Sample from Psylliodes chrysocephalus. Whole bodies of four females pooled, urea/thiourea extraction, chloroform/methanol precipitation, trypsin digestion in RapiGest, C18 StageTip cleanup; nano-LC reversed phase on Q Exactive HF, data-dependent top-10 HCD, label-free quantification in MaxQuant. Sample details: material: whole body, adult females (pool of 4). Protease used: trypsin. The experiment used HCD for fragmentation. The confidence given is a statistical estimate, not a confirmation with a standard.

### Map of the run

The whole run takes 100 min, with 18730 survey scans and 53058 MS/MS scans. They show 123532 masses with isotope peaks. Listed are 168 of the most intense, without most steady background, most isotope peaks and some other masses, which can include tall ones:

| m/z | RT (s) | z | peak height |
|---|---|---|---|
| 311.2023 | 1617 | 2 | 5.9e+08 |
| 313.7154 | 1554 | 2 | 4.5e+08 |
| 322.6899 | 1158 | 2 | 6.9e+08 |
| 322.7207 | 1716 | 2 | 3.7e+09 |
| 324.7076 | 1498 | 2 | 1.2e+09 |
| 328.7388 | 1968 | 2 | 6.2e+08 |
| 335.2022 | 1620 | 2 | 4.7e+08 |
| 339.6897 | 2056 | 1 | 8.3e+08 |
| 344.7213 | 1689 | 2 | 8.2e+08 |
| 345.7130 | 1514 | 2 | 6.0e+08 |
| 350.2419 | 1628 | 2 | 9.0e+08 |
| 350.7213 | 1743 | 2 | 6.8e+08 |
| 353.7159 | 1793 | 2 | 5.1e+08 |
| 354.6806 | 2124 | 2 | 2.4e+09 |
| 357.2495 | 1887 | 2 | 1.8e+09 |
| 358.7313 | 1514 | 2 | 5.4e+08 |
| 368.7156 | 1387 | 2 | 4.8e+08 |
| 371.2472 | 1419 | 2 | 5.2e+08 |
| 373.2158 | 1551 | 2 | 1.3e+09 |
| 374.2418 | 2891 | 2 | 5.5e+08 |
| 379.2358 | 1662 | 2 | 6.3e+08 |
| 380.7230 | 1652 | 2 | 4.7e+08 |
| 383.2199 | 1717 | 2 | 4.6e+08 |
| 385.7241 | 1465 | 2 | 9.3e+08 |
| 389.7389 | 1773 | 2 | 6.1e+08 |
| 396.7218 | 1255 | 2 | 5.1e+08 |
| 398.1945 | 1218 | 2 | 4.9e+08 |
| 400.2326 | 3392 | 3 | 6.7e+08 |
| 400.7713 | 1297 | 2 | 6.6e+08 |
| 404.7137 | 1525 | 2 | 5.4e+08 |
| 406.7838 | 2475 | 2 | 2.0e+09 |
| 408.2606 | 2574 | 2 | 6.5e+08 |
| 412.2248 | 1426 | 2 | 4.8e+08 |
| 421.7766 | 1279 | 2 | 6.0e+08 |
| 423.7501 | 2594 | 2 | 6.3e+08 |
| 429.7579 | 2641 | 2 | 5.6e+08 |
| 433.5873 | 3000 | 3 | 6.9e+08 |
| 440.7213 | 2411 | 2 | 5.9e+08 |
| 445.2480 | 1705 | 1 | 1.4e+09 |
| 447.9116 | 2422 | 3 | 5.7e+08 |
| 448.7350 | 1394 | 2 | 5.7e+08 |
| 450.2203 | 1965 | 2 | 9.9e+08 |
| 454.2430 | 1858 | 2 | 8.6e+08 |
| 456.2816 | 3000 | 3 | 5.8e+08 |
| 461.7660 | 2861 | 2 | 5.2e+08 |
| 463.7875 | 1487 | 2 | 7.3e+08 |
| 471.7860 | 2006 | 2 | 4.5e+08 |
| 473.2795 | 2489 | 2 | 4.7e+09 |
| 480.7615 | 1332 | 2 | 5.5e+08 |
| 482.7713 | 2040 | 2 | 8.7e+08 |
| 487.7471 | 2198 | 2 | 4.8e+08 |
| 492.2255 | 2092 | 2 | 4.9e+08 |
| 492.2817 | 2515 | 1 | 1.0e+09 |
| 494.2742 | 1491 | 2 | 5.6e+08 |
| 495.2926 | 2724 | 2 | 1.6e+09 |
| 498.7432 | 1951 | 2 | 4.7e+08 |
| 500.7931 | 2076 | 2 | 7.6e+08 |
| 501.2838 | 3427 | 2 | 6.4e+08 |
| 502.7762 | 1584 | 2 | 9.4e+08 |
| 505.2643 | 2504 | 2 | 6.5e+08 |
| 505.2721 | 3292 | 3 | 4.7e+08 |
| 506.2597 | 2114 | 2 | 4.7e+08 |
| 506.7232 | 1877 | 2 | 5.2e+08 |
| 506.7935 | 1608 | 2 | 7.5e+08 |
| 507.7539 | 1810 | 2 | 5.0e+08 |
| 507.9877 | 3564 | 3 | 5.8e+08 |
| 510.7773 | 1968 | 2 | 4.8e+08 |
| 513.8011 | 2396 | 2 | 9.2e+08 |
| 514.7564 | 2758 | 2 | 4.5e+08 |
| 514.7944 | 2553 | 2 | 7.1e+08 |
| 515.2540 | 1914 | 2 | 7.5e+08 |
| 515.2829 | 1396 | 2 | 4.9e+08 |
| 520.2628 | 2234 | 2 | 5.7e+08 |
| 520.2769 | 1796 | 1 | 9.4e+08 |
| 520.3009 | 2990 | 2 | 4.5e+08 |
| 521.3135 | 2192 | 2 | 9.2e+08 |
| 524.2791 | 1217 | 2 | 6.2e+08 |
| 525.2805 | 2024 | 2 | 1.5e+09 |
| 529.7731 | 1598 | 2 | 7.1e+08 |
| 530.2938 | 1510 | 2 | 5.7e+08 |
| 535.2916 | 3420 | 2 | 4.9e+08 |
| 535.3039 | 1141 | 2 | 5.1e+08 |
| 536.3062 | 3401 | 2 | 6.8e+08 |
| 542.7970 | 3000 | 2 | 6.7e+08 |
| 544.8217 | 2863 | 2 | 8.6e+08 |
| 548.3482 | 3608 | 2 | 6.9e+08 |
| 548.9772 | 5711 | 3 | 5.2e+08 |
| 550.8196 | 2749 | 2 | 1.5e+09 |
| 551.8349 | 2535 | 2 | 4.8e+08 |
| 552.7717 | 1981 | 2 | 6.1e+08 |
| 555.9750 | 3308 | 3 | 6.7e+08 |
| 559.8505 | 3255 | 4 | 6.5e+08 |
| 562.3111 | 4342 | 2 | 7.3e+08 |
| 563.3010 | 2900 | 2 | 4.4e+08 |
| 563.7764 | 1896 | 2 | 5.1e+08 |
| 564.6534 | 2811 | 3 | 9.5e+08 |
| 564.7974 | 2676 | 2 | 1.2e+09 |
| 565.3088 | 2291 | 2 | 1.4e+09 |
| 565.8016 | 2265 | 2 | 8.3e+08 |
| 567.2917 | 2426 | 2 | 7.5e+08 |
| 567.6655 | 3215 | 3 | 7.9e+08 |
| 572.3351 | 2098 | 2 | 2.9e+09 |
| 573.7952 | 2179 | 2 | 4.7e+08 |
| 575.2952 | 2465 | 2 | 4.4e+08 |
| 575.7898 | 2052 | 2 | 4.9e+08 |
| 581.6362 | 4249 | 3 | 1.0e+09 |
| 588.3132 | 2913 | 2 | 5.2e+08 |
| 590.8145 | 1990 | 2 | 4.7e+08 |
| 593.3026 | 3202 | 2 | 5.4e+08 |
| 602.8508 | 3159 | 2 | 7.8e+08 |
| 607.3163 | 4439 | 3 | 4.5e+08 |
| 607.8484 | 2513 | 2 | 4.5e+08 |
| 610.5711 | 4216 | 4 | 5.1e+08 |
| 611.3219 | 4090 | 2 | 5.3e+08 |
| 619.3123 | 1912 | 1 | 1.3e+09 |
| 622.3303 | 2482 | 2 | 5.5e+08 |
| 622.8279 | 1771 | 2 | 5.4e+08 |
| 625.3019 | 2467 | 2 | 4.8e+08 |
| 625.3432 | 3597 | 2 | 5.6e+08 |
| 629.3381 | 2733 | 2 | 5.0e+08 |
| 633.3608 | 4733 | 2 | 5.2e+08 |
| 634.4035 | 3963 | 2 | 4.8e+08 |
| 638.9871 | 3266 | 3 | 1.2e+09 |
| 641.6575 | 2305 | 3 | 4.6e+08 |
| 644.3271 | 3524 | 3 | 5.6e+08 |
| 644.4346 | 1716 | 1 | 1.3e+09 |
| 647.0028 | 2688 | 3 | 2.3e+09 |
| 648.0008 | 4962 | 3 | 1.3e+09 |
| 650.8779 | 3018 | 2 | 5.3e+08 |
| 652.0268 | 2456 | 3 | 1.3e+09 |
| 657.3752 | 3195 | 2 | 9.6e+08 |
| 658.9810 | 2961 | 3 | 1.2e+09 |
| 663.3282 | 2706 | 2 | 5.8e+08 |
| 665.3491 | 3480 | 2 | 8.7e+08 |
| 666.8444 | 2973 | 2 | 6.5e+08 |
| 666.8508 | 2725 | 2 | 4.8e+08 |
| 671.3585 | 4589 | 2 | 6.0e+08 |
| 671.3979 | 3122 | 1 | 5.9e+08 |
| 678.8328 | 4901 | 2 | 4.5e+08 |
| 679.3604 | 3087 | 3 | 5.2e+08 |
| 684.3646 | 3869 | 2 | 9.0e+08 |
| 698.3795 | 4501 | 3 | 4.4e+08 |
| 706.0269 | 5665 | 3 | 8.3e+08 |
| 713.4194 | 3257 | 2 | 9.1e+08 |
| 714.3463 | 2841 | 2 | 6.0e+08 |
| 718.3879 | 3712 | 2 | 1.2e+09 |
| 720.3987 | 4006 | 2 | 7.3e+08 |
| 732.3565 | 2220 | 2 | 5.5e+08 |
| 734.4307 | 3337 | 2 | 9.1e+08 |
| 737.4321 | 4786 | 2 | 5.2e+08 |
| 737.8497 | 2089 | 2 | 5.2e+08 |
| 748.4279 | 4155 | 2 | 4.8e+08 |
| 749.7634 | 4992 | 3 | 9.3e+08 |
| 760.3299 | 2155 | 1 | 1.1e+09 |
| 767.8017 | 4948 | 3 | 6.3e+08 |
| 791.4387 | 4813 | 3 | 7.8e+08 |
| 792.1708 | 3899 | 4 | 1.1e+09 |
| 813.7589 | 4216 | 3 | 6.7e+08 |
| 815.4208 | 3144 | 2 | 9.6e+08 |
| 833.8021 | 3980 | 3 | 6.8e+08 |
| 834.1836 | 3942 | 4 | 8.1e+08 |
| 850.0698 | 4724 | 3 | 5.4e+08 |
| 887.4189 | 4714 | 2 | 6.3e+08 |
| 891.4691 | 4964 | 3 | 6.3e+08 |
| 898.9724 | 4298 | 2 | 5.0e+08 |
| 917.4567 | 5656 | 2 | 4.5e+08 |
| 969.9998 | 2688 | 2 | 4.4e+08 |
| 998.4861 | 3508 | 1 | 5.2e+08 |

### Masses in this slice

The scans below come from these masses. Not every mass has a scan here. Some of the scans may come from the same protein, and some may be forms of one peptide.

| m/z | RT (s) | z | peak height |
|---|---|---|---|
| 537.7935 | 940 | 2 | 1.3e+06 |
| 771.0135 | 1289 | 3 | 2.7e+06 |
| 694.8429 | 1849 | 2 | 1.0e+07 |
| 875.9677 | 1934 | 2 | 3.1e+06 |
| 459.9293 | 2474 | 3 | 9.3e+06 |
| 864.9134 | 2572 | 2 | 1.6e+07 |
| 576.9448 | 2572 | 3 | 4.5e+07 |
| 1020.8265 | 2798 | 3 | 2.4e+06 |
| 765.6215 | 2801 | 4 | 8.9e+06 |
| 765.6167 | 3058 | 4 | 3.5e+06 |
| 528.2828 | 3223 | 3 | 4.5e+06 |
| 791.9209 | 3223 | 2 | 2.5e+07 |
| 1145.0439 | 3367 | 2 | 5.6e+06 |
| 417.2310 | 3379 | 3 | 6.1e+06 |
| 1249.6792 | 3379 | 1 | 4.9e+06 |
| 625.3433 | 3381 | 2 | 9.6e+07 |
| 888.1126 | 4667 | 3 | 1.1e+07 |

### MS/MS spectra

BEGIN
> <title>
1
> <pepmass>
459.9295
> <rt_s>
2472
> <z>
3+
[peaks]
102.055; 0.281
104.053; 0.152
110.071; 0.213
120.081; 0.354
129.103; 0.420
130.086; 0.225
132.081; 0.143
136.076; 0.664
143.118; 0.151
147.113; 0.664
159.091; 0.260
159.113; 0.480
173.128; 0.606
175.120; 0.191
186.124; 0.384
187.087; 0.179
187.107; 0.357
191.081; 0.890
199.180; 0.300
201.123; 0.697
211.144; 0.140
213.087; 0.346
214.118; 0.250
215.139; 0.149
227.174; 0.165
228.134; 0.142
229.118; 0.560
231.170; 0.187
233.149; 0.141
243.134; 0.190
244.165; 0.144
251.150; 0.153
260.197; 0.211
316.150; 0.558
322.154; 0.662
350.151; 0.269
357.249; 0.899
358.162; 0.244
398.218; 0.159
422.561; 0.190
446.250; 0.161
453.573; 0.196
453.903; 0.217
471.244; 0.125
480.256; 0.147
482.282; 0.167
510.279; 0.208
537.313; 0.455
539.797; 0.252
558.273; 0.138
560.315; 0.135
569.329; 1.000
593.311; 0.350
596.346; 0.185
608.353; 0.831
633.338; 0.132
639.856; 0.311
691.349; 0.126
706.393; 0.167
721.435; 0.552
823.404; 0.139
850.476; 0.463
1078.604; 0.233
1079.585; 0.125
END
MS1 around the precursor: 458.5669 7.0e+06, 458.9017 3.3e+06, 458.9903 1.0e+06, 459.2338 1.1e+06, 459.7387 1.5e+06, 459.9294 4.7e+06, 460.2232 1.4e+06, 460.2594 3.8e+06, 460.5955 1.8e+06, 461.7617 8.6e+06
Best hit: VSLDLEIAAYRK - very strong
Ion assignments:
102.055,E immonium
129.103,y1-H2O
130.086,y1-NH3
136.076,Y immonium
147.113,y1
159.113,a2
187.107,b2
316.150,int SLD
358.162,int DLE
471.244,int LDLE
482.282,y8²⁺
537.313,y4
539.797,y9²⁺
596.346,y10²⁺
608.353,y5
639.856,y11²⁺
721.435,y6
850.476,y7

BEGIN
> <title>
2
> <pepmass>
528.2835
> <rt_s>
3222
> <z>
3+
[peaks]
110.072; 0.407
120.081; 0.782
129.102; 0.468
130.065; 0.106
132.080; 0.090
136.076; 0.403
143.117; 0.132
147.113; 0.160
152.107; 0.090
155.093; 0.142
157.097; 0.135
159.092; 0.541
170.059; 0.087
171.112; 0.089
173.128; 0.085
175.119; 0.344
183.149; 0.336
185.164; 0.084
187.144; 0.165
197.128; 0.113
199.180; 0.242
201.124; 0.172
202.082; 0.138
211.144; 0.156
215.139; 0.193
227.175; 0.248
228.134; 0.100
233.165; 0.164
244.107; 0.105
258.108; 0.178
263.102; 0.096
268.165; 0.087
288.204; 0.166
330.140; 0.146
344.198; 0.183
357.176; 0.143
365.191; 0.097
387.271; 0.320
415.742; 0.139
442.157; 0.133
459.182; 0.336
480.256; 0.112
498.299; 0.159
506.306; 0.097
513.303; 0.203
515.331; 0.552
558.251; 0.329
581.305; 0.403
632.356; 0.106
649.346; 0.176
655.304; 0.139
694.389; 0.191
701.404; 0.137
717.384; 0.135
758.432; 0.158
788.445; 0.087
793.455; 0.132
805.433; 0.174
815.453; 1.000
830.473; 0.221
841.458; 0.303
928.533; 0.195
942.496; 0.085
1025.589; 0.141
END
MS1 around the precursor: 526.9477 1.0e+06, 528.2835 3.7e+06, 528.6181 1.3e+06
Best hit: SNQEVPLGGWQVIR - very strong
Ion assignments:
159.092,W immonium
175.119,y1
202.082,b2
228.134,int LGG
268.165,int PLG
288.204,y2
330.140,b3
357.176,int QEV
387.271,y3
442.157,b4-NH3
459.182,b4
498.299,y4-NH3
513.303,y9²⁺
515.331,y4
558.251,b5
655.304,b6
701.404,y5
758.432,y6
815.453,y7
928.533,y8
1025.589,y9

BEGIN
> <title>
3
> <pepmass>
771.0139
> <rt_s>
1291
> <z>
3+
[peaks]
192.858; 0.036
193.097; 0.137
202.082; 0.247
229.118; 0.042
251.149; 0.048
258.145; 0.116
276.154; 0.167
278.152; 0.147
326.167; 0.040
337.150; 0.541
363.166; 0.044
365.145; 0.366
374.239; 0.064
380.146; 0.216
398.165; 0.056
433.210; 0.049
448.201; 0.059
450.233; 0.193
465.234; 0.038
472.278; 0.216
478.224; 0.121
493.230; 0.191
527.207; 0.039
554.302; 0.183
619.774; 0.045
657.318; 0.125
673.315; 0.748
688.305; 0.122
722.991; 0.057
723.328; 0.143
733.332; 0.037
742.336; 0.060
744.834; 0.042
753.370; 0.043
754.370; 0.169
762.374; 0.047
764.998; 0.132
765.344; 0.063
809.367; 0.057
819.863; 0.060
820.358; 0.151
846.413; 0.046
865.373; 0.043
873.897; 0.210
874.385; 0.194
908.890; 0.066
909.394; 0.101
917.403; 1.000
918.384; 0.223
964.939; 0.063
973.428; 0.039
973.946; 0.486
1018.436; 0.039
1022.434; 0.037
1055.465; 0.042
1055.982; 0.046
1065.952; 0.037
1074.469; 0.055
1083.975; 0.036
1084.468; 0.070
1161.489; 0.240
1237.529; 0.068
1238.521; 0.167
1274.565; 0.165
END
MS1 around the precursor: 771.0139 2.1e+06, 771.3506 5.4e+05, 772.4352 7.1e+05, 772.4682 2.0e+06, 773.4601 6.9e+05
Best hit: SGGYLSEELHHQQGDPQGDEK - very strong
Ion assignments:
202.082,b3
251.149,int LH
258.145,y2-H2O
276.154,y2
337.150,a4
365.145,b4
398.165,int QGDP
448.201,y4
450.233,a5
478.224,b5
493.230,int YLSE
527.207,int PQGDE
619.774,y11²⁺
673.315,y6
688.305,y12²⁺
722.991,y19³⁺
723.328,y19³⁺ iso1
744.834,y13²⁺
764.998,precursor-H2O³⁺
765.344,precursor-NH3³⁺
809.367,y14²⁺
819.863,b15²⁺
865.373,y15-NH3²⁺
873.897,y15²⁺
908.890,y16-NH3²⁺
909.394,y16-NH3²⁺ iso1
917.403,y16²⁺
964.939,y17-H2O²⁺
973.428,y9
973.946,y17²⁺
1018.436,b19²⁺
1055.465,y18²⁺
1074.469,b20-NH3²⁺
1083.975,y19²⁺
1084.468,y10-NH3
1238.521,y11

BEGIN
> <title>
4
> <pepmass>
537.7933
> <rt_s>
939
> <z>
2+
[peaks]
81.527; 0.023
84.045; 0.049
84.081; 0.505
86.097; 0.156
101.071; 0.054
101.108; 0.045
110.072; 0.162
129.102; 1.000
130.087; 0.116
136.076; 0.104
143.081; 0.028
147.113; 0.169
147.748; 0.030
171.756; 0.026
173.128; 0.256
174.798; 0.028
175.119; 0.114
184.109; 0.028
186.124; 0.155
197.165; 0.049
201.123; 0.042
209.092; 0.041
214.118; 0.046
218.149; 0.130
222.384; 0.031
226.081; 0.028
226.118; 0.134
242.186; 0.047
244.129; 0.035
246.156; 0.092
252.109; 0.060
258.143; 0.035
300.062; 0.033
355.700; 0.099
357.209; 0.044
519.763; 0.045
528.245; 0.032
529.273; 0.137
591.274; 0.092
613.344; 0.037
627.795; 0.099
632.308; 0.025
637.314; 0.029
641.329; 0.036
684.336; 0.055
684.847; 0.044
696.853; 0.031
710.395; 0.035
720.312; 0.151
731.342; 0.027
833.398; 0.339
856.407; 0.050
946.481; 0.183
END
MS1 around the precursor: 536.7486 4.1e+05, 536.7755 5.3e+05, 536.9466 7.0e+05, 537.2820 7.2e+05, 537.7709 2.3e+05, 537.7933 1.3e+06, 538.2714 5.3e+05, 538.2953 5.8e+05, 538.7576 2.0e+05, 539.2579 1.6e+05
Best hit: KLLESEEAR - strong
Ion assignments:
84.045,E-H2O immonium
84.081,K-NH3 immonium
86.097,L/I immonium
101.108,a1
175.119,y1
242.186,b2
246.156,y2
529.273,precursor-NH3²⁺
591.274,y5
720.312,y6
833.398,y7
946.481,y8

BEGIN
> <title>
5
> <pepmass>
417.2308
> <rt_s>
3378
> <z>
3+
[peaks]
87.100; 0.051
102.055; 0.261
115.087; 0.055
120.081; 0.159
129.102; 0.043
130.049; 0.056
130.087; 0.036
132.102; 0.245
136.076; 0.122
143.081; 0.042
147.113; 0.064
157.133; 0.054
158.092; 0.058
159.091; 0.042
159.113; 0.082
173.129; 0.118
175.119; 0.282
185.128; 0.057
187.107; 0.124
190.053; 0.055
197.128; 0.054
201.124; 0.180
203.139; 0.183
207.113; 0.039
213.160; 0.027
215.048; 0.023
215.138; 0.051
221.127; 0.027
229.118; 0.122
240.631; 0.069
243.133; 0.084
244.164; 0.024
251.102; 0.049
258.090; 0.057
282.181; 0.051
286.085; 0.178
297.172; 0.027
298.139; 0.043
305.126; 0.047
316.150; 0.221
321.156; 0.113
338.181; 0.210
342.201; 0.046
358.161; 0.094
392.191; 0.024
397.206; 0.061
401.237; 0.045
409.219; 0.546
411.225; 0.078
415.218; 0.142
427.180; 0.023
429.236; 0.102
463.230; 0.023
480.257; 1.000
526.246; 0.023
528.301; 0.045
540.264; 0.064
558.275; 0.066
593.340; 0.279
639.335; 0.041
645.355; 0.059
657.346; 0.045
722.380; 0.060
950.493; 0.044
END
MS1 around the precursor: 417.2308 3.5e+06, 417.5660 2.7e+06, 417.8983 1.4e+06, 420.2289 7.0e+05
Against scan 1, the neutral mass is about 128.10 Da lighter. Shared peaks include that scan's b2. Moved by the same mass: that scan's y4 to 409.219 (y3 here), y5 to 480.257 (y4 here), y6 to 593.340 (y5 here), y7 to 722.380 (y6 here).
Best hit: VSLDLEIAAYR - very strong
Ion assignments:
102.055,E immonium
115.087,int AA-CO
136.076,Y immonium
143.081,int AA
157.133,int IA-CO
158.092,y1-NH3
159.113,a2
173.129,int SL-CO
175.119,y1
185.128,int IA
187.107,b2
201.124,int SL
215.138,int LE-CO
229.118,int LD
240.631,y4²⁺
243.133,int LE
282.181,b3-H2O
297.172,y5²⁺
298.139,int SLD-H2O
316.150,int SLD
321.156,y2-NH3
338.181,y2
342.201,int LDL
358.161,int DLE
392.191,y3-NH3
397.206,b4-H2O
409.219,y3
411.225,precursor-H2O³⁺
415.218,b4
429.236,int SLDL
463.230,y4-NH3
480.257,y4
528.301,b5
593.340,y5
639.335,b6-H2O
657.346,b6
722.380,y6
950.493,y8

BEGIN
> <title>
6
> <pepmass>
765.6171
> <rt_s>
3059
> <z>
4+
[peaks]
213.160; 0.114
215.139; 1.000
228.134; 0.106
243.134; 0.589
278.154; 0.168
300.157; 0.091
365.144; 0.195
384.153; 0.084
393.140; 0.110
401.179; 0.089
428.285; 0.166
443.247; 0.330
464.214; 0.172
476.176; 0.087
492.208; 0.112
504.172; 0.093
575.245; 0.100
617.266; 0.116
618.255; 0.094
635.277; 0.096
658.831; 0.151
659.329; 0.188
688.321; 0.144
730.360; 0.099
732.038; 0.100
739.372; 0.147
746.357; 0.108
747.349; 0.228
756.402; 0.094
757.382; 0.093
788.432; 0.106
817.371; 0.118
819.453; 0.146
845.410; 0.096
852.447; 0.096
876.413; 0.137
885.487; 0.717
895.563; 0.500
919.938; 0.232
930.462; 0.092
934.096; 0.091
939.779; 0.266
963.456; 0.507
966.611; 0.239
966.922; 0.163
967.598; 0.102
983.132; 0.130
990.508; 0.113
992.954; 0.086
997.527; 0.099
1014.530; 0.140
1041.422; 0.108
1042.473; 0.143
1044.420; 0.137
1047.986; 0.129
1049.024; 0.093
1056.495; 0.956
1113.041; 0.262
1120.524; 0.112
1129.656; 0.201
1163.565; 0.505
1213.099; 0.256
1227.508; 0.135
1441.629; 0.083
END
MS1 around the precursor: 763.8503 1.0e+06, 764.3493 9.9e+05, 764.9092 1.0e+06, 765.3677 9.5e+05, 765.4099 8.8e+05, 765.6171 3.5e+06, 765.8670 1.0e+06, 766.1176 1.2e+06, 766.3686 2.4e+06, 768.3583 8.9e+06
Best hit: LEGN[+0.9840]GYVTIWSSDQNKDHEPPSNLVMK - strong
Ion assignments:
213.160,int LV
215.139,a2
228.134,int NL
243.134,b2
278.154,y2
300.157,b3
393.140,int GN[+0.9840]GY
443.247,y8²⁺
476.176,int WSSD
617.266,b6-H2O
635.277,b6
746.357,y13-NH3²⁺
788.432,y7
817.371,b8-H2O
876.413,y15²⁺
885.487,y8
919.938,y16²⁺
930.462,b9-H2O
939.779,y25³⁺
963.456,y17²⁺
1014.530,y9
1047.986,y18-NH3²⁺
1056.495,y18²⁺
1113.041,y19²⁺
1163.565,y20²⁺
1213.099,y21²⁺

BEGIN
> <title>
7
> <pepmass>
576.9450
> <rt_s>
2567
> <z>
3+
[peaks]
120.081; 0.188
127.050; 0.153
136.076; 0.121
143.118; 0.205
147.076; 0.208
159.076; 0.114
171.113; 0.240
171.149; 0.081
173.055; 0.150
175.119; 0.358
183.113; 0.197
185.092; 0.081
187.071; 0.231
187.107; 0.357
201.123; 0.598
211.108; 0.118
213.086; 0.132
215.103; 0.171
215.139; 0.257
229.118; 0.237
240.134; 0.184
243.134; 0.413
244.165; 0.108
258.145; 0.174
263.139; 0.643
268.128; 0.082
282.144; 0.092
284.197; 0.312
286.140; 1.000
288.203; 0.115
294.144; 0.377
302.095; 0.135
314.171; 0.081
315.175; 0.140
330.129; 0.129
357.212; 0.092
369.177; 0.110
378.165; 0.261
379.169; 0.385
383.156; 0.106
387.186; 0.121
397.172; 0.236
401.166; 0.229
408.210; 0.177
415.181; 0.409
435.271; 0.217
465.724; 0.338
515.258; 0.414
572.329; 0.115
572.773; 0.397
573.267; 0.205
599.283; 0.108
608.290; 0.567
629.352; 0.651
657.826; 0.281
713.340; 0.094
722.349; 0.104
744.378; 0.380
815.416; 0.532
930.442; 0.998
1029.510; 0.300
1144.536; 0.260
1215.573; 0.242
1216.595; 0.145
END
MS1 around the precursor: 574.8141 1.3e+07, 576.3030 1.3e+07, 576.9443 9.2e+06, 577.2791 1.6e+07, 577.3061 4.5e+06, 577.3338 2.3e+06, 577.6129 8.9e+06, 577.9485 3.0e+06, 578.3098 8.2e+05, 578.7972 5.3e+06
Best hit: GDIEVADVDADGHFIR - very strong
Ion assignments:
120.081,F immonium
143.118,int VA-CO
159.076,int AD-CO
171.113,int VA
173.055,b2
175.119,y1
187.071,int AD
187.107,int DV-CO
201.123,int DI-CO
215.103,int DV
215.139,int IE-CO
229.118,int DI
243.134,int IE
258.145,a3
268.128,b3-H2O
286.140,b3
288.203,y2
302.095,int DAD
315.175,y5²⁺
330.129,int DVD
387.186,a4
397.172,b4-H2O
401.166,int ADVD
408.210,y7²⁺
415.181,b4
435.271,y3
465.724,y8²⁺
515.258,y9²⁺
572.329,y4
572.773,y10²⁺
599.283,y11-H2O²⁺
608.290,y11²⁺
629.352,y5
657.826,y12²⁺
713.340,y13-H2O²⁺
722.349,y13²⁺
744.378,y6
815.416,y7
930.442,y8
1029.510,y9
1144.536,y10
1215.573,y11

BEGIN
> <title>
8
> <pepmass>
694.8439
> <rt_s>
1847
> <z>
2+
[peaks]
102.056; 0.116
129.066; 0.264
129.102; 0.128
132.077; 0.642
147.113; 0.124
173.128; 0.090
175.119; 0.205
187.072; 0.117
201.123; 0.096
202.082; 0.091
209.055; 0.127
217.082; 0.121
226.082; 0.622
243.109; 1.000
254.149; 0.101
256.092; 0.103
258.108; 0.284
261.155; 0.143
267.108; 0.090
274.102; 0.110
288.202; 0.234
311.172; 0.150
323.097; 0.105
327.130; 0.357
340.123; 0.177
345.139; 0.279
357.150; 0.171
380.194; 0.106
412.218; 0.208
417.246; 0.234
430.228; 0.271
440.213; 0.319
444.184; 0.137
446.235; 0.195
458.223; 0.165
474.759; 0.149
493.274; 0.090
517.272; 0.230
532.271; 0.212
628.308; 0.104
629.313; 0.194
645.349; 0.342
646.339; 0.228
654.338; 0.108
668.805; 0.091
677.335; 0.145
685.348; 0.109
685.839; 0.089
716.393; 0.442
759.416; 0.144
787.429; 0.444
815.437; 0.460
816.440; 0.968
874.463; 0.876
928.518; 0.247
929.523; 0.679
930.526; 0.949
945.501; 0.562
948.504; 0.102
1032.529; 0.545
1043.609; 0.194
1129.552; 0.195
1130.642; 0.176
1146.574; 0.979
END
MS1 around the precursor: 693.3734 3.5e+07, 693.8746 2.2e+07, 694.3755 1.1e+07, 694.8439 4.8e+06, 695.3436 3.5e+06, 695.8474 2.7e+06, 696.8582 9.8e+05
Best hit: NQNSASAALDELR - very strong
Ion assignments:
102.056,E immonium
175.119,y1
202.082,int NS
226.082,b2-NH3
243.109,b2
288.202,y2
340.123,b3-NH3
357.150,b3
417.246,y3
444.184,b4
532.271,y4
629.313,y12-NH3²⁺
685.839,precursor-H2O²⁺
716.393,y6
787.429,y7
874.463,y8
945.501,y9
1032.529,y10
1129.552,y11-NH3
1146.574,y11

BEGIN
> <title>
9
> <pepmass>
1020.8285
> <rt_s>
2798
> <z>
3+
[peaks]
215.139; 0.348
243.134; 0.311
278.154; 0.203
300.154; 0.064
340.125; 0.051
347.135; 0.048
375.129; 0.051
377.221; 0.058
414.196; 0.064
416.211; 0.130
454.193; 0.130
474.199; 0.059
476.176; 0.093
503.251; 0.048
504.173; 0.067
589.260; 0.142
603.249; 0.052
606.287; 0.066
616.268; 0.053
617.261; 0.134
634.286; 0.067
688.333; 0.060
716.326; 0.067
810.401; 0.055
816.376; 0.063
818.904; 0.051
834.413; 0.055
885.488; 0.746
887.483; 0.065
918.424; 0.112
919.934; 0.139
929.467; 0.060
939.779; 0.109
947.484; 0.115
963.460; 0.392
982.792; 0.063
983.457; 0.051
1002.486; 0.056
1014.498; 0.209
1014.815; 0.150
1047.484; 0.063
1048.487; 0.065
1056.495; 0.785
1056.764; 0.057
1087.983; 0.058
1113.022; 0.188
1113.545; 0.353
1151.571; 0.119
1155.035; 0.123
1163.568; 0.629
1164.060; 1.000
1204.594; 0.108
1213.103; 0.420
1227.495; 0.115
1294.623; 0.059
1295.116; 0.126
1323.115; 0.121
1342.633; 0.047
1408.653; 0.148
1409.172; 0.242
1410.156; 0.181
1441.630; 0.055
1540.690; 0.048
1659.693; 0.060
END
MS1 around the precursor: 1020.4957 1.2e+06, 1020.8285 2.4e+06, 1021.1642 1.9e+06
Best hit: LEGNGYVTIWSSDQNKDHEPPSNLVMK as its M+2 isotope - very strong
Ion assignments:
215.139,a2
243.134,b2
278.154,y2
300.154,b3
377.221,y3
414.196,b4
454.193,b5-NH3
476.176,int WSSD
606.287,a6
616.268,b6-H2O
617.261,b6-NH3
634.286,b6
716.326,b7-NH3
810.401,y14-NH3²⁺
816.376,b8-H2O
818.904,y14²⁺
834.413,b8
885.488,y8
919.934,y16²⁺
929.467,b9-H2O
947.484,b9
963.460,y17²⁺
1014.498,precursor-NH3³⁺
1047.484,y18-H2O²⁺
1056.495,y18²⁺
1113.022,y19²⁺
1151.571,y10
1155.035,y20-NH3²⁺
1163.568,y20²⁺
1164.060,y20²⁺ iso1
1204.594,y21-NH3²⁺
1213.103,y21²⁺
1294.623,y22²⁺
1295.116,y22²⁺ iso1
1323.115,y23²⁺
1408.653,y25²⁺

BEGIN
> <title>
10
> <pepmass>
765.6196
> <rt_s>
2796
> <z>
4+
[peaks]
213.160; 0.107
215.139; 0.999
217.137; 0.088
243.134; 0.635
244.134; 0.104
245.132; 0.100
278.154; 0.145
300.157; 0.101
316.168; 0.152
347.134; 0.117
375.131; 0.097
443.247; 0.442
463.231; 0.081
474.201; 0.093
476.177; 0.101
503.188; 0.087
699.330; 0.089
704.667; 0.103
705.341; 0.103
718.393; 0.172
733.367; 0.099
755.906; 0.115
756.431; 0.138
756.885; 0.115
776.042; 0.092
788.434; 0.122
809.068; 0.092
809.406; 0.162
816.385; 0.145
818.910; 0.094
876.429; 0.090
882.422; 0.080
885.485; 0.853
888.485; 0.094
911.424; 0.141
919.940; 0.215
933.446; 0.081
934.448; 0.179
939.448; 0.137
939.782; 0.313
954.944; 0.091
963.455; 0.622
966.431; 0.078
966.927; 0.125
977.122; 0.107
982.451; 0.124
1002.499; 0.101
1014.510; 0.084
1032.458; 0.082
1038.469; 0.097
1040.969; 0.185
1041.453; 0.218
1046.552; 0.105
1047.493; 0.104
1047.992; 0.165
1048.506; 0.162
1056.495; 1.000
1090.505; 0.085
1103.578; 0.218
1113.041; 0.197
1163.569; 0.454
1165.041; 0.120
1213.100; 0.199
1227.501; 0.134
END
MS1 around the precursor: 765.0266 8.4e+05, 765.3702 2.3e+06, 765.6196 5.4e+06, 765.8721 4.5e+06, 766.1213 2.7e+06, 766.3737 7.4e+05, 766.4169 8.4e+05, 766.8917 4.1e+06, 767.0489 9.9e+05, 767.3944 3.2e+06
Best hit: LEGNGYVTIWSSDQNKDHEPPSNLVMK as its M+1 isotope - strong
Ion assignments:
213.160,int LV
215.139,a2
243.134,b2
278.154,y2
300.157,b3
443.247,y8²⁺
476.177,int WSSD
704.667,y18³⁺
776.042,y20³⁺
788.434,y7
809.068,y21³⁺
809.406,y21³⁺ iso1
816.385,b8-H2O
818.910,y14²⁺
876.429,y15²⁺
882.422,y23³⁺
885.485,y8
911.424,y16-NH3²⁺
919.940,y16²⁺
939.448,y25³⁺
939.782,y25³⁺ iso1
954.944,y17-NH3²⁺
963.455,y17²⁺
1047.493,y18-H2O²⁺
1047.992,y18-NH3²⁺
1056.495,y18²⁺
1113.041,y19²⁺
1163.569,y20²⁺
1213.100,y21²⁺

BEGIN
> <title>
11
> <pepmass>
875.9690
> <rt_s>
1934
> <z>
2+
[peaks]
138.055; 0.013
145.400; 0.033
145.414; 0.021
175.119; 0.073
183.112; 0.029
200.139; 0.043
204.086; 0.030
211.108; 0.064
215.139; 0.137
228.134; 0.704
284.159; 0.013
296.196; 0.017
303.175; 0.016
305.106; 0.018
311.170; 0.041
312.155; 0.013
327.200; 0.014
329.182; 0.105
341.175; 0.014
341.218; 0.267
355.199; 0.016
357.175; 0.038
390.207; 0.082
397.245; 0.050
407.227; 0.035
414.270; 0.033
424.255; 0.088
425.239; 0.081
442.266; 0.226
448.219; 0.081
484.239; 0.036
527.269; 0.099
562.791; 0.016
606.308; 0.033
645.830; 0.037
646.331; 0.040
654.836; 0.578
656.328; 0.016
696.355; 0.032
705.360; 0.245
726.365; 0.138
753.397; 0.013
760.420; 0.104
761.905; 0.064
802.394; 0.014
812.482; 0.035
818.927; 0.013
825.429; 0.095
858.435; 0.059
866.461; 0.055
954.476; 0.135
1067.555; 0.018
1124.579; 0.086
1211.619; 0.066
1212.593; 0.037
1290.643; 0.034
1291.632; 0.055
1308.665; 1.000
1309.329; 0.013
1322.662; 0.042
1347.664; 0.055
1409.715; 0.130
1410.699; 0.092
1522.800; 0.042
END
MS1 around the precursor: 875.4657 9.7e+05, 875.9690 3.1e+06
Best hit: LNITPSGLEVAQHSQR as its M+1 isotope - very strong
Ion assignments:
175.119,y1
200.139,a2
211.108,b2-NH3
215.139,int IT
228.134,b2
303.175,y2
311.170,int NIT-H2O
329.182,int NIT
341.218,b3
355.199,int PSGL
390.207,y3
414.270,a4
424.255,b4-H2O
425.239,b4-NH3
442.266,b4
484.239,int PSGLE
527.269,y4
562.791,y10²⁺
606.308,y11²⁺
645.830,y12-H2O²⁺
646.331,y12-H2O²⁺ iso1
654.836,y12²⁺
696.355,y13-H2O²⁺
705.360,y13²⁺
726.365,y6
761.905,y14²⁺
818.927,y15²⁺
825.429,y7
866.461,precursor-H2O²⁺
954.476,y8
1067.555,y9
1124.579,y10
1211.619,y11
1291.632,y12-NH3
1308.665,y12
1409.715,y13
1522.800,y14

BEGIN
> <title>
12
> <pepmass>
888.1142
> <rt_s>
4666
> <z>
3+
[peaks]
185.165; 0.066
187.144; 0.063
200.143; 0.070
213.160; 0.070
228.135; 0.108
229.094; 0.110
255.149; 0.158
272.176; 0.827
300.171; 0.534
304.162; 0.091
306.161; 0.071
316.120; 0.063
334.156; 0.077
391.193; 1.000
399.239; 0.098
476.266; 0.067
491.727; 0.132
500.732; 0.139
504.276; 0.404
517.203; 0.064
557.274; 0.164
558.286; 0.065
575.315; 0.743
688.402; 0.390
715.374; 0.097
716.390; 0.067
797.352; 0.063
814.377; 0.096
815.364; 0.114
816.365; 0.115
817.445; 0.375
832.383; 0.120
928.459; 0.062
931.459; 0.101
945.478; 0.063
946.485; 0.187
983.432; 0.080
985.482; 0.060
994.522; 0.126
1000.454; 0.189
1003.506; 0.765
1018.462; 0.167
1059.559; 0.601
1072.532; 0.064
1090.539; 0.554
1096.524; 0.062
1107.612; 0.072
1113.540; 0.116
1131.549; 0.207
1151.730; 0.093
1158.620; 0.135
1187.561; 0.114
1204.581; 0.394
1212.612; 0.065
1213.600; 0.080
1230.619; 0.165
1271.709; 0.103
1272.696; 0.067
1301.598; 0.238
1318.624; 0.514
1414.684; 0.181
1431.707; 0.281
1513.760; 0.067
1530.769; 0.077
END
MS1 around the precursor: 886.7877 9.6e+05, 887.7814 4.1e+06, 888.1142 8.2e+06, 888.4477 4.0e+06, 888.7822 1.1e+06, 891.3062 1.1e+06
Best hit: WIVGDNMTTLVLNNSGEEIAISER as its M+1 isotope - very strong
Ion assignments:
185.165,int IV-CO
213.160,int IV
228.135,int LN
229.094,int NN
272.176,a2
300.171,b2
304.162,y2
391.193,y3
399.239,b3
504.276,y4
558.286,y5-NH3
575.315,y5
688.402,y6
816.365,b7
817.445,y7
946.485,y8
1000.454,b9-H2O
1003.506,y9
1018.462,b9
1072.532,y10-H2O
1090.539,y10
1113.540,b10-H2O
1131.549,b10
1187.561,y11-NH3
1204.581,y11
1212.612,b11-H2O
1213.600,b11-NH3
1230.619,b11
1301.598,y12-NH3
1318.624,y12
1414.684,y13-NH3
1431.707,y13
1513.760,y14-NH3
1530.769,y14

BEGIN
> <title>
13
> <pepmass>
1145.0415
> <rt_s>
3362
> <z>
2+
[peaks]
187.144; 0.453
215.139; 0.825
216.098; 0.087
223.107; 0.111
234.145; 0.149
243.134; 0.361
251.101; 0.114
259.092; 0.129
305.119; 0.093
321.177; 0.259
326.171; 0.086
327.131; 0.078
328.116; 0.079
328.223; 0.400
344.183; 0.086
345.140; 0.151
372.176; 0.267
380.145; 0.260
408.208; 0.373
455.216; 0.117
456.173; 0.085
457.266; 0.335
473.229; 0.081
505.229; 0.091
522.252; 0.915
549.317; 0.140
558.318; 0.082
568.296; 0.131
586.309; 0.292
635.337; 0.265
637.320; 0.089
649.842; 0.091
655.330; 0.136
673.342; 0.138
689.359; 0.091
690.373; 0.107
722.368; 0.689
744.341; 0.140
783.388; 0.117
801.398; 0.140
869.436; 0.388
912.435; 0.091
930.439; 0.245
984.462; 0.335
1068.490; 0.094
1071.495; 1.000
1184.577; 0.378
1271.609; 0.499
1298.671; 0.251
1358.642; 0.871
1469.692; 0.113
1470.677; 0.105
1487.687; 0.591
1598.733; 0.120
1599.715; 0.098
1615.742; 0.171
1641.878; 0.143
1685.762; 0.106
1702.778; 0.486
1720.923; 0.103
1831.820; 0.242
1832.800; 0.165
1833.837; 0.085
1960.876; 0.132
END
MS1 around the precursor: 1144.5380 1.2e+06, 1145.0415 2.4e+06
Best hit: TLLEESQESSLSDFSINSSSK as its M+1 isotope - very strong
Ion assignments:
187.144,a2
215.139,b2
216.098,int SQ
234.145,y2
243.134,int LE
259.092,int EE
321.177,y3
327.131,int ESQ-H2O
328.223,b3
345.140,int ESQ
372.176,int LEE
408.208,y4
457.266,b4
505.229,y5-NH3
522.252,y5
568.296,b5-H2O
586.309,b5
635.337,y6
655.330,b6-H2O
673.342,b6
722.368,y7
744.341,y14²⁺
783.388,b7-H2O
801.398,b7
869.436,y8
912.435,b8-H2O
930.439,b8
984.462,y9
1071.495,y10
1184.577,y11
1271.609,y12
1358.642,y13
1487.687,y14
1615.742,y15
1685.762,y16-NH3
1702.778,y16
1831.820,y17
1960.876,y18

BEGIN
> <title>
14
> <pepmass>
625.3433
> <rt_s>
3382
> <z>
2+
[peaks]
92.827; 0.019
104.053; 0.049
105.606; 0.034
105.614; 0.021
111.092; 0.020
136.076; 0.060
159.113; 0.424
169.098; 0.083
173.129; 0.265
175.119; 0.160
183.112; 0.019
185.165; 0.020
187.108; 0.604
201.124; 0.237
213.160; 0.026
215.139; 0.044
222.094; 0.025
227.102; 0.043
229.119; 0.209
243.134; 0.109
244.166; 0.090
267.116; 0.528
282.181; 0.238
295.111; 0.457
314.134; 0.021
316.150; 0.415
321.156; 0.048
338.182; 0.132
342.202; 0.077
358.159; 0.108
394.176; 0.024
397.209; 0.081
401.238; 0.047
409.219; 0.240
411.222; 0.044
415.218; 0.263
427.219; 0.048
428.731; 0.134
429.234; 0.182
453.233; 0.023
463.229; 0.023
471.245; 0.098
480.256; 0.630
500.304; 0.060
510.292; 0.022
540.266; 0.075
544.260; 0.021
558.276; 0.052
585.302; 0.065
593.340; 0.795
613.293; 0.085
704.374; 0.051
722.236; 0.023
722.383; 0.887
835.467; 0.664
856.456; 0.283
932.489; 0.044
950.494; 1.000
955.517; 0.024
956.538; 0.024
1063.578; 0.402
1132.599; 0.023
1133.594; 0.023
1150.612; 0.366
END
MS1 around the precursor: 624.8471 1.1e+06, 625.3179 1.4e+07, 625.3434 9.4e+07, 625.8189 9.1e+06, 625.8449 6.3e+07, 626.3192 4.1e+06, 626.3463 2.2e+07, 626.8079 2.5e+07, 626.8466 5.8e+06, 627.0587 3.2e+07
Same neutral mass as scan 5, in a different charge state and at about the same time. The peaks in common include that scan's b4, y1, y2, y3, y4, y5, y6 and y8.
Best hit: VSLDLEIAAYR - very strong
Ion assignments:
136.076,Y immonium
159.113,a2
169.098,b2-H2O
173.129,int SL-CO
175.119,y1
183.112,int SL-H2O
187.108,b2
201.124,int SL
215.139,int LE-CO
229.119,int LD
243.134,int LE
282.181,b3-H2O
316.150,int SLD
321.156,y2-NH3
338.182,y2
342.202,int LDL
358.159,int DLE
397.209,b4-H2O
409.219,y3
415.218,b4
429.234,int SLDL
463.229,y4-NH3
471.245,int LDLE
480.256,y4
510.292,b5-H2O
593.340,y5
704.374,y6-H2O
722.383,y6
835.467,y7
932.489,y8-H2O
950.494,y8
1063.578,y9
1132.599,y10-H2O
1133.594,y10-H2O iso1
1150.612,y10

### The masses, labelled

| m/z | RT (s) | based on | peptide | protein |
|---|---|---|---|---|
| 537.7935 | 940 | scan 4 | KLLESEEAR | Lamin (A0A9P0CK42) |
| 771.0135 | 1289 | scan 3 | SGGYLSEELHHQQGDPQGDEK | Lamin (A0A9P0CK42) |
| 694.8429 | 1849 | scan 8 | NQNSASAALDELR | Lamin (A0A9P0CK42) |
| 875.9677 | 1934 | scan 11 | LNITPSGLEVAQHSQR as its M+1 isotope | Lamin (A0A9P0CK42) |
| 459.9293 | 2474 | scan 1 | VSLDLEIAAYRK | Lamin (A0A9P0CK42) |
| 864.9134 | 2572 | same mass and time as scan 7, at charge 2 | GDIEVADVDADGHFIR | Lamin (A0A9P0CK42) |
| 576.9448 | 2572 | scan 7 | GDIEVADVDADGHFIR | Lamin (A0A9P0CK42) |
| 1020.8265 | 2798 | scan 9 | LEGNGYVTIWSSDQNKDHEPPSNLVMK as its M+2 isotope | Lamin (A0A9P0CK42) |
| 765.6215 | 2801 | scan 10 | LEGNGYVTIWSSDQNKDHEPPSNLVMK as its M+1 isotope | Lamin (A0A9P0CK42) |
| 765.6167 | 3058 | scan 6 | LEGN[+0.9840]GYVTIWSSDQNKDHEPPSNLVMK | Lamin (A0A9P0CK42) |
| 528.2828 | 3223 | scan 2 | SNQEVPLGGWQVIR | Lamin (A0A9P0CK42) |
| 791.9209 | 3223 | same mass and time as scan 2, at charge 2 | SNQEVPLGGWQVIR | Lamin (A0A9P0CK42) |
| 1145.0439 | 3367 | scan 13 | TLLEESQESSLSDFSINSSSK as its M+1 isotope | Lamin (A0A9P0CK42) |
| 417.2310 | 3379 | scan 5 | VSLDLEIAAYR | Lamin (A0A9P0CK42) |
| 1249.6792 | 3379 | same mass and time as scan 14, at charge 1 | VSLDLEIAAYR | Lamin (A0A9P0CK42) |
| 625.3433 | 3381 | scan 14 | VSLDLEIAAYR | Lamin (A0A9P0CK42) |
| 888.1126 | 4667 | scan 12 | WIVGDNMTTLVLNNSGEEIAISER as its M+1 isotope | Lamin (A0A9P0CK42) |

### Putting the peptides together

- Scans 1, 2, 3, 4, 5, 6, 7, 8, 9, 10, 11, 12, 13 and 14: 11 peptides of Lamin (PSYICH_LOCUS3194, A0A9P0CK42). These scans cover residues 281-293, 367-402, 420-456, 461-474, 491-517, 521-544 and 560-580 of its 584 residues.